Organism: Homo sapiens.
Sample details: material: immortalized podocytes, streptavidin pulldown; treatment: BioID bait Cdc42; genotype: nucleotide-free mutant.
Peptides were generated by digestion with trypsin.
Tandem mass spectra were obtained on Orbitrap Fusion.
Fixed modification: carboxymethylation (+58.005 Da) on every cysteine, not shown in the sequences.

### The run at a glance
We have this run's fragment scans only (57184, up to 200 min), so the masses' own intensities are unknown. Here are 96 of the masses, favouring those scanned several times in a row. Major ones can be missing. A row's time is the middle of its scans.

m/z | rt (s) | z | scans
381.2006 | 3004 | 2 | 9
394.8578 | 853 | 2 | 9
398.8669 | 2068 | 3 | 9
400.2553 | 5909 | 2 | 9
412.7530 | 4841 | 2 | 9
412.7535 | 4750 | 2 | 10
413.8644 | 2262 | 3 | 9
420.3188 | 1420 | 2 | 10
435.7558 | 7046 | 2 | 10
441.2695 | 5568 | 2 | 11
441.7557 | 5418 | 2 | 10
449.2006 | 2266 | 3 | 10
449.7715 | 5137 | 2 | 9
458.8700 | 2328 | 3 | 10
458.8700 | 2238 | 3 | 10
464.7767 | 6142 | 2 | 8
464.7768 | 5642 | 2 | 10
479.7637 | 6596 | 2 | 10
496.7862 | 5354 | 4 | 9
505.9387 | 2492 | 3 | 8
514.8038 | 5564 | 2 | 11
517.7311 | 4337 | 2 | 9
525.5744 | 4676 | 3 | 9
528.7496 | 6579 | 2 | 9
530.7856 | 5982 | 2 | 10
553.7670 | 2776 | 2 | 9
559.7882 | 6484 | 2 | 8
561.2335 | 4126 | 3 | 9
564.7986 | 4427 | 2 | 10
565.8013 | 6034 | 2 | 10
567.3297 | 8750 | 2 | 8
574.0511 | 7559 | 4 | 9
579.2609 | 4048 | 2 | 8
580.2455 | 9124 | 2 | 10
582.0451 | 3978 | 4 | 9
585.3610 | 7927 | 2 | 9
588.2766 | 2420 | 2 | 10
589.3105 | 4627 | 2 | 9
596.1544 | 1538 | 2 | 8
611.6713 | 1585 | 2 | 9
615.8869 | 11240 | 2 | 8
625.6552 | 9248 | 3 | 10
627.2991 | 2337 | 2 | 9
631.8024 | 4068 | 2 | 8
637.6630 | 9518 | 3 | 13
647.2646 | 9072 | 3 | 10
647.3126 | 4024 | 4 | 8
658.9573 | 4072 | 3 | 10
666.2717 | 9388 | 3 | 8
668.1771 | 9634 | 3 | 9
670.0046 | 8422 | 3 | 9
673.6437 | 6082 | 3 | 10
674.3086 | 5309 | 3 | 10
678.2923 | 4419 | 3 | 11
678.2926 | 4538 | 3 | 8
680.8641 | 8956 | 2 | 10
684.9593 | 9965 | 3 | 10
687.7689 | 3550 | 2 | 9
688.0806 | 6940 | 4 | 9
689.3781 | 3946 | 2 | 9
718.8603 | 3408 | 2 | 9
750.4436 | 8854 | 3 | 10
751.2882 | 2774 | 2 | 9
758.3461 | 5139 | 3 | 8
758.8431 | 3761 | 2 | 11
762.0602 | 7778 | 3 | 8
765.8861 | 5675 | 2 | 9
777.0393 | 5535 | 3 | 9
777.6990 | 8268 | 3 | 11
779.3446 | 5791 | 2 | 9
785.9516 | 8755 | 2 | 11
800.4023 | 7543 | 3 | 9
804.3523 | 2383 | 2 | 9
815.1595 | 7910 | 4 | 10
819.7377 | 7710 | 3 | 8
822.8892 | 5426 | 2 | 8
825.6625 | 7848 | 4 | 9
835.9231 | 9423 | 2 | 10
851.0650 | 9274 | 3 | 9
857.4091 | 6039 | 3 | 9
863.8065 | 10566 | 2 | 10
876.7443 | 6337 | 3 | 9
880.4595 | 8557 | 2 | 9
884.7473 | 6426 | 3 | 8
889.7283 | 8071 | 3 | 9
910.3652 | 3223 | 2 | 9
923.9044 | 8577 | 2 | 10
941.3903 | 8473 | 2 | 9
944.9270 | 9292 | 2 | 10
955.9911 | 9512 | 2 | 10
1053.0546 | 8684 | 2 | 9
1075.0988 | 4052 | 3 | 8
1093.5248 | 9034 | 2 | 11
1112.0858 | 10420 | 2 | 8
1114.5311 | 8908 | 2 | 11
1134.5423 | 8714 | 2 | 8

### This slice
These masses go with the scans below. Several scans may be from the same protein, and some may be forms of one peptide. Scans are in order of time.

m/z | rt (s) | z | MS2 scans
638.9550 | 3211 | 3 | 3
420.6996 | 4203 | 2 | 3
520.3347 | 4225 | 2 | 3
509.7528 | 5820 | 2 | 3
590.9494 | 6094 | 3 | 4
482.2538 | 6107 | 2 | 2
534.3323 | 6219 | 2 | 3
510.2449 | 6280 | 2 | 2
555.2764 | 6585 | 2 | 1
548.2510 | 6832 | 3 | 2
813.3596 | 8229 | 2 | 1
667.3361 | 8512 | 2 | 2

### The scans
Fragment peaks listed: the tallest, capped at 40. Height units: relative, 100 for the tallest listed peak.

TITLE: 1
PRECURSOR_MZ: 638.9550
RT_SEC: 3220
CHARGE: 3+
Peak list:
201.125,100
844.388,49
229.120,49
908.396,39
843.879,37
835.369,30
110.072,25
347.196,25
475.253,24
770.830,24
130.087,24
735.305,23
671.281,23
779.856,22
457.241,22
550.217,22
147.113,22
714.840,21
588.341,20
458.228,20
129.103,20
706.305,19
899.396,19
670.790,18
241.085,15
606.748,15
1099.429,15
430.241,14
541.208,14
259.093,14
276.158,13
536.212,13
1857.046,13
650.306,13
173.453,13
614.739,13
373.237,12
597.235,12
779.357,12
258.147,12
Proposed peptide: VEEEEERCQHLQAEK
Chance of being right: 0.99
Competing matches: none in contention
From: Myosin-9 (MYH9, P35579)
Peaks accounted for:
m/z 147.113: y1
m/z 276.158: y2
m/z 347.196: y3
m/z 475.253: y4
m/z 588.341: y5
m/z 650.306: y10(2+)
m/z 714.840: y11(2+)
m/z 779.357: y12(2+)
m/z 843.879: y13(2+)
m/z 908.396: y14(2+)
m/z 229.120: b2
m/z 129.103: y1-18
m/z 130.087: y1-17
m/z 258.147: y2-18
m/z 457.241: y4-18
m/z 458.228: y4-17
m/z 770.830: y12-17(2+)
m/z 835.369: y13-17(2+)
m/z 899.396: y14-18(2+)
m/z 201.125: a2
m/z 241.085: int. EE-18
m/z 259.093: int. EE
m/z 110.072: H immonium
m/z 779.856: y12(2+) iso1
m/z 844.388: y13(2+) iso1

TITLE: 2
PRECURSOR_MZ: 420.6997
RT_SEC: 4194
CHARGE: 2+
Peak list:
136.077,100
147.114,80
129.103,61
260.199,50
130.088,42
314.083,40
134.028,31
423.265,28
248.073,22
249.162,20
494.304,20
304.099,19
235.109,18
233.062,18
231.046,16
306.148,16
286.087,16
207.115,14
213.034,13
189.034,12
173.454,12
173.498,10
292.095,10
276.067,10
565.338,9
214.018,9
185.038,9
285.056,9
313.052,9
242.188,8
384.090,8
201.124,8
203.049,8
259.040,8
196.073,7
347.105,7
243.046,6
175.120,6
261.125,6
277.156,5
Proposed peptide: NCAAYLK
Chance of being right: 0.99
Competing matches: none in contention
From: Myosin-9 (MYH9, P35579) (or a close relative)
Peaks accounted for:
m/z 147.114: y1
m/z 260.199: y2
m/z 423.265: y3
m/z 494.304: y4
m/z 565.338: y5
m/z 276.067: b2
m/z 347.105: b3
m/z 129.103: y1-18
m/z 130.088: y1-17
m/z 242.188: y2-18
m/z 259.040: b2-17
m/z 248.073: a2
m/z 207.115: int. AY-28
m/z 233.062: int. CA
m/z 235.109: int. AY
m/z 249.162: int. YL-28
m/z 277.156: int. YL
m/z 304.099: int. CAA
m/z 306.148: int. AAY
m/z 136.077: Y immonium

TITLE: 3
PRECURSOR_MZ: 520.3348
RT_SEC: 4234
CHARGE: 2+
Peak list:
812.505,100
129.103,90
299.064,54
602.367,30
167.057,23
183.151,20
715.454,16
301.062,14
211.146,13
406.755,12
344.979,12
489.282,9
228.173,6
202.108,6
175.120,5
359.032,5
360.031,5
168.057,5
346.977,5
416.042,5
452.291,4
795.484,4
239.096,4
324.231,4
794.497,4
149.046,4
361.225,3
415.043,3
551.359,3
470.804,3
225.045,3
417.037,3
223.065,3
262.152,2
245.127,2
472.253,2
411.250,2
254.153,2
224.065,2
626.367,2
Proposed peptide: VKPLLQVSR
Chance of being right: 0.99
Competing matches: none in contention
From: Myosin-9 (MYH9, P35579)
Peaks accounted for:
m/z 175.120: y1
m/z 262.152: y2
m/z 361.225: y3
m/z 489.282: y4
m/z 602.367: y5
m/z 715.454: y6
m/z 812.505: y7
m/z 406.755: y7(2+)
m/z 470.804: y8(2+)
m/z 228.173: b2
m/z 245.127: y2-17
m/z 472.253: y4-17
m/z 794.497: y7-18
m/z 795.484: y7-17
m/z 211.146: b2-17
m/z 324.231: int. PLL
m/z 452.291: int. PLLQ
m/z 551.359: int. PLLQV

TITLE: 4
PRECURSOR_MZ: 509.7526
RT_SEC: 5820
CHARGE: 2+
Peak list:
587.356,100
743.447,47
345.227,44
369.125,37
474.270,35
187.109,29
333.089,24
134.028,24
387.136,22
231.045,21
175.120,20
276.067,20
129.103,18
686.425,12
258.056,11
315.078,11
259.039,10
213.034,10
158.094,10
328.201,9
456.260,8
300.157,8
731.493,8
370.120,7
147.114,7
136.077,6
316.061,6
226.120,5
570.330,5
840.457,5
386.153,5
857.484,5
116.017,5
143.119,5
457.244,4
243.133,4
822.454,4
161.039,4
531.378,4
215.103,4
Proposed peptide: CNGVLEGIR
Chance of being right: 0.99
Competing matches: none in contention
From: Myosin-9 (MYH9, P35579) (or a close relative)
Peaks accounted for:
m/z 175.120: y1
m/z 345.227: y3
m/z 474.270: y4
m/z 587.356: y5
m/z 686.425: y6
m/z 743.447: y7
m/z 857.484: y8
m/z 276.067: b2
m/z 333.089: b3
m/z 158.094: y1-17
m/z 328.201: y3-17
m/z 456.260: y4-18
m/z 457.244: y4-17
m/z 570.330: y5-17
m/z 840.457: y8-17
m/z 258.056: b2-18
m/z 259.039: b2-17
m/z 315.078: b3-18
m/z 316.061: b3-17
m/z 134.028: a1
m/z 243.133: int. LE
m/z 300.157: int. LEG

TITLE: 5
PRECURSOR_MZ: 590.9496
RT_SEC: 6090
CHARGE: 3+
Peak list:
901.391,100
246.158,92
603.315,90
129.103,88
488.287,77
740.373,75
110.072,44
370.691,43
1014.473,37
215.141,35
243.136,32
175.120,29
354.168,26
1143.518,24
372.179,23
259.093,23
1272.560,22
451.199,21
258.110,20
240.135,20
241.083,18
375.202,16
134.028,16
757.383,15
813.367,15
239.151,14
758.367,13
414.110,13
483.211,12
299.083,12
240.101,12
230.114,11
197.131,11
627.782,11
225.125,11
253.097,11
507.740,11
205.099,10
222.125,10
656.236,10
Proposed peptide: KQELEEICHDLEAR
Chance of being right: 0.99
Competing matches: none in contention
From: Myosin-9 (MYH9, P35579)
Peaks accounted for:
m/z 175.120: y1
m/z 246.158: y2
m/z 375.202: y3
m/z 488.287: y4
m/z 603.315: y5
m/z 740.373: y6
m/z 370.691: y6(2+)
m/z 901.391: y7
m/z 451.199: y7(2+)
m/z 1014.473: y8
m/z 507.740: y8(2+)
m/z 1143.518: y9
m/z 1272.560: y10
m/z 757.383: b6
m/z 627.782: y10-18(2+)
m/z 813.367: y13-17(2+)
m/z 239.151: b2-18
m/z 240.135: b2-17
m/z 215.141: int. EL-28
m/z 225.125: int. EL-18
m/z 230.114: int. QE-28
m/z 240.101: int. QE-18
m/z 241.083: int. EE-18
m/z 243.136: int. EL
m/z 253.097: int. HD
m/z 258.110: int. QE
m/z 259.093: int. EE
m/z 299.083: int. CH
m/z 354.168: int. ELE-18
m/z 372.179: int. ELE
m/z 414.110: int. CHD
m/z 110.072: H immonium

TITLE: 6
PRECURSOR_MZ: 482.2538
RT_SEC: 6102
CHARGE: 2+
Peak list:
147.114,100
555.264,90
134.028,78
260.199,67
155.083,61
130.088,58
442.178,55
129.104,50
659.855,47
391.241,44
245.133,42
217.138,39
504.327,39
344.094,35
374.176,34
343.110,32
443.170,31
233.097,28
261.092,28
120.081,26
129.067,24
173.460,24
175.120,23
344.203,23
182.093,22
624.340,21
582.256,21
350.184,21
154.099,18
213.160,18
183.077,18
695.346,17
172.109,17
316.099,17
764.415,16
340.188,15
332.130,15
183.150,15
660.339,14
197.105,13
Proposed peptide: QACVLMIK
Chance of being right: 0.99
Competing matches: none in contention
From: Myosin-9 (MYH9, P35579)
Peaks accounted for:
m/z 147.114: y1
m/z 260.199: y2
m/z 391.241: y3
m/z 504.327: y4
m/z 764.415: y6
m/z 129.104: y1-18
m/z 130.088: y1-17
m/z 182.093: b2-18
m/z 183.077: b2-17
m/z 343.110: b3-18
m/z 344.094: b3-17
m/z 442.178: b4-18
m/z 555.264: b5-18
m/z 172.109: a2
m/z 213.160: int. VL
m/z 217.138: int. LM-28
m/z 233.097: int. CV-28
m/z 245.133: int. LM
m/z 261.092: int. CV
m/z 332.130: int. ACV
m/z 344.203: int. VLM
m/z 374.176: int. CVL

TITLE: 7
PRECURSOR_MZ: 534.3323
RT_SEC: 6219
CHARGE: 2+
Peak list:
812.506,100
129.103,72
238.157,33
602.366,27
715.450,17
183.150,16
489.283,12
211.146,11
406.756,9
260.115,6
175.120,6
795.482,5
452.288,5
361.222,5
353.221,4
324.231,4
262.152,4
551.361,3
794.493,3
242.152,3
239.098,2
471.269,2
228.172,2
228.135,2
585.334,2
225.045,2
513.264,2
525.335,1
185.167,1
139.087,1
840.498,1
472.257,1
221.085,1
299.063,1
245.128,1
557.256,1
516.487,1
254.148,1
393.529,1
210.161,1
Relative to scan 3, the neutral mass is about 28.00 Da heavier. Recurring here: that scan's y1, y2, y3, y4, y5, y6, y7 and y7(2+).
Proposed peptide: (+27.99)-VKPLLQVSR
Chance of being right: 0.85
Competing matches: none in contention
From: Myosin-9 (MYH9, P35579)
Peaks accounted for:
m/z 175.120: y1
m/z 262.152: y2
m/z 361.222: y3
m/z 489.283: y4
m/z 602.366: y5
m/z 715.450: y6
m/z 812.506: y7
m/z 406.756: y7(2+)
m/z 353.221: b3
m/z 245.128: y2-17
m/z 471.269: y4-18
m/z 472.257: y4-17
m/z 585.334: y5-17
m/z 794.493: y7-18
m/z 795.482: y7-17
m/z 238.157: b2-18
m/z 228.172: a2
m/z 525.335: prec-18(2+)
m/z 183.150: int. PL-28
m/z 211.146: int. PL
m/z 228.135: int. QV
m/z 242.152: int. LQ
m/z 324.231: int. PLL
m/z 452.288: int. PLLQ
m/z 551.361: int. PLLQV

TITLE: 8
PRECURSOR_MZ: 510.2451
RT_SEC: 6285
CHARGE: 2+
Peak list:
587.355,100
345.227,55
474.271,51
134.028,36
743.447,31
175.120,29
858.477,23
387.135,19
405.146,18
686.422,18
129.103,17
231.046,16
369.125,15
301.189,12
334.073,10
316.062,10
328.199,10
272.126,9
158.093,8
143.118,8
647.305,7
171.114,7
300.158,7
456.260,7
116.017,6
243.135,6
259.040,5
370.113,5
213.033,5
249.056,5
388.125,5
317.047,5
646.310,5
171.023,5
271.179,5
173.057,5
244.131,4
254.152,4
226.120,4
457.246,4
Compared with scan 4, the neutral mass is about 0.99 Da heavier. The peaks in common include scan 4's y1, y3, y4, y5, y6 and y7. Moved by the same mass: scan 4's b3 to 334.073, y8 to 858.477.
Proposed peptide: CN(+0.98)GVLEGIR
Chance of being right: 0.99
Competing matches: none in contention
From: Myosin-9 (MYH9, P35579) (or a close relative)
Peaks accounted for:
m/z 175.120: y1
m/z 345.227: y3
m/z 474.271: y4
m/z 587.355: y5
m/z 686.422: y6
m/z 743.447: y7
m/z 858.477: y8
m/z 334.073: b3
m/z 158.093: y1-17
m/z 271.179: y2-17
m/z 328.199: y3-17
m/z 456.260: y4-18
m/z 457.246: y4-17
m/z 259.040: b2-18
m/z 316.062: b3-18
m/z 317.047: b3-17
m/z 134.028: a1
m/z 249.056: a2
m/z 143.118: int. GI-28
m/z 171.114: int. GI
m/z 173.057: int. N(+0.98)G
m/z 243.135: int. LE
m/z 272.126: int. N(+0.98)GV
m/z 300.158: int. LEG

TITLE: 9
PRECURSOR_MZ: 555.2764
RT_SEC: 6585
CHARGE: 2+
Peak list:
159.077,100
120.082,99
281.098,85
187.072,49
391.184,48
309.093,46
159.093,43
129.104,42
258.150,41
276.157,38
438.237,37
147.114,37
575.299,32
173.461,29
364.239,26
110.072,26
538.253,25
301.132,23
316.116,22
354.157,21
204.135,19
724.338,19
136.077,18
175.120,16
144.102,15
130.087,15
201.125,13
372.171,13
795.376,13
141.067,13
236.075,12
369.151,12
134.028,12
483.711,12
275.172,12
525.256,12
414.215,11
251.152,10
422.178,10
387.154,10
Proposed peptide: FCIIHYAGK
Chance of being right: 0.99
Competing matches: none in contention
From: Myosin-9 (MYH9, P35579) (or a close relative)
Peaks accounted for:
m/z 147.114: y1
m/z 204.135: y2
m/z 275.172: y3
m/z 438.237: y4
m/z 575.299: y5
m/z 309.093: b2
m/z 422.178: b3
m/z 129.104: y1-18
m/z 130.087: y1-17
m/z 258.150: y3-17
m/z 281.098: a2
m/z 251.152: int. IH
m/z 301.132: int. HY
m/z 364.239: int. IIH
m/z 372.171: int. HYA
m/z 414.215: int. IHY
m/z 525.256: int. CIIH
m/z 110.072: H immonium
m/z 120.082: F immonium
m/z 136.077: Y immonium

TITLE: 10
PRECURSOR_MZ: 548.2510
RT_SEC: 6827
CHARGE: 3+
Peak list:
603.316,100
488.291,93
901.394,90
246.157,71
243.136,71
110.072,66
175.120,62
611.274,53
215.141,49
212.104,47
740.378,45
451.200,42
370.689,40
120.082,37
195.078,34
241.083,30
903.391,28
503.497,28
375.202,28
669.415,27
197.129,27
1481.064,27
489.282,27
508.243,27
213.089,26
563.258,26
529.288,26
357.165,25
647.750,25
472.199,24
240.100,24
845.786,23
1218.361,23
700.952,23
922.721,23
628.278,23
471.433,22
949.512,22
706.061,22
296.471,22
Relative to scan 5, this peptide measures about 128.10 Da lighter. Recurring here: that scan's y2, y3, y4, y5, y6, y6(2+), y7 and y7(2+).
Proposed peptide: QELEEICHDLEAR
Chance of being right: 0.99
Competing matches: none in contention
From: Myosin-9 (MYH9, P35579)
Peaks accounted for:
m/z 175.120: y1
m/z 246.157: y2
m/z 375.202: y3
m/z 488.291: y4
m/z 603.316: y5
m/z 740.378: y6
m/z 370.689: y6(2+)
m/z 901.394: y7
m/z 451.200: y7(2+)
m/z 903.391: b7
m/z 563.258: y9-18(2+)
m/z 628.278: y10-17(2+)
m/z 240.100: b2-18
m/z 241.083: b2-17
m/z 611.274: b5-18
m/z 215.141: int. EL-28
m/z 243.136: int. EL
m/z 110.072: H immonium

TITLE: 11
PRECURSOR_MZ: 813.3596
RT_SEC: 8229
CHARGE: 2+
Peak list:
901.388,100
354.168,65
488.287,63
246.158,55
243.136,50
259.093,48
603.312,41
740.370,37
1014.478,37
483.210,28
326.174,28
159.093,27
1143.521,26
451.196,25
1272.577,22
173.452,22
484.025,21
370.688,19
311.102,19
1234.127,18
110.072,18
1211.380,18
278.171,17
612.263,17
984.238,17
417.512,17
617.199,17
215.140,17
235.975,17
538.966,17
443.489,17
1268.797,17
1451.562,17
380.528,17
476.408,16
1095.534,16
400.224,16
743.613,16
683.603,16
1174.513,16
Against scan 10, the neutral mass is about 17.03 Da lighter. Shared peaks include that scan's y2, y4, y5, y6, y6(2+), y7 and y7(2+).
Proposed peptide: (-17.03)-QELEEICHDLEAR
Chance of being right: 0.99
Competing matches: none in contention
From: Myosin-9 (MYH9, P35579)
Peaks accounted for:
m/z 246.158: y2
m/z 488.287: y4
m/z 603.312: y5
m/z 740.370: y6
m/z 370.688: y6(2+)
m/z 901.388: y7
m/z 451.196: y7(2+)
m/z 1014.478: y8
m/z 1143.521: y9
m/z 1272.577: y10
m/z 354.168: b3
m/z 483.210: b4
m/z 612.263: b5
m/z 326.174: a3
m/z 215.140: int. EL-28
m/z 243.136: int. EL
m/z 259.093: int. EE
m/z 110.072: H immonium

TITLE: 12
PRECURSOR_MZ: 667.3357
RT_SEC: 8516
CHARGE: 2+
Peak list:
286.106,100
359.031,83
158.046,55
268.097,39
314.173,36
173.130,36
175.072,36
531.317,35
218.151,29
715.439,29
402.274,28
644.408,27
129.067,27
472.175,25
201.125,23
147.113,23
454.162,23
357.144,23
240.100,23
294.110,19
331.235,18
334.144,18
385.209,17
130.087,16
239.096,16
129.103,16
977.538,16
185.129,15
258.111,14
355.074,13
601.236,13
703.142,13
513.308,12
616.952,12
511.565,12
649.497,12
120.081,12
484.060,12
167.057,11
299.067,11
Proposed peptide: (+27.99)-EQADFAIEALAK
Chance of being right: 0.75
Competing matches: (+27.99)-EQADFALEALAK (prob. 0.15)
I/L variants: identical fragment masses.
From: Myosin-9 (MYH9, P35579) (or a close relative)
Fragments explained for the leading candidate:
m/z 147.113: y1
m/z 218.151: y2
m/z 331.235: y3
m/z 402.274: y4
m/z 531.317: y5
m/z 644.408: y6
m/z 715.439: y7
m/z 977.538: y9
m/z 158.046: b1
m/z 286.106: b2
m/z 357.144: b3
m/z 472.175: b4
m/z 129.103: y1-18
m/z 130.087: y1-17
m/z 201.125: y2-17
m/z 513.308: y5-18
m/z 268.097: b2-18
m/z 454.162: b4-18
m/z 601.236: b5-18
m/z 258.111: a2
m/z 185.129: int. AI
m/z 314.173: int. AIE
m/z 334.144: int. ADF
m/z 385.209: int. AIEA
m/z 120.081: F immonium

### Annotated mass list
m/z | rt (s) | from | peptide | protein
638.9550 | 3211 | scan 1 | VEEEEERCQHLQAEK | MYH9
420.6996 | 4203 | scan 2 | NCAAYLK | MYH9 (or a close relative)
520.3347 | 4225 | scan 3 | VKPLLQVSR | MYH9
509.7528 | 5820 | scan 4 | CNGVLEGIR | MYH9 (or a close relative)
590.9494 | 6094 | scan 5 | KQELEEICHDLEAR | MYH9
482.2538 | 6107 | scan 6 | QACVLMIK | MYH9
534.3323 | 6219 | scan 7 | (+27.99)-VKPLLQVSR | MYH9
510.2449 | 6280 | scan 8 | CN(+0.98)GVLEGIR | MYH9 (or a close relative)
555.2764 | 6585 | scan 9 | FCIIHYAGK | MYH9 (or a close relative)
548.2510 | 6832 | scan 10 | QELEEICHDLEAR | MYH9
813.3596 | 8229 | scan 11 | (-17.03)-QELEEICHDLEAR | MYH9
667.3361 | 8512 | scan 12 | (+27.99)-EQADFAIEALAK (I or L uncertain) | MYH9 (or a close relative)

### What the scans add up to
- Scans 1, 2, 3, 4, 5, 6, 7, 8, 9, 10, 11 and 12: 9 peptides of Myosin-9 (MYH9, P35579). These scans cover residues 408-419, 568-576, 694-702, 738-745, 815-821, 834-842 and 910-938 of its 1960 residues. 4 of the peptides could also come from a close relative.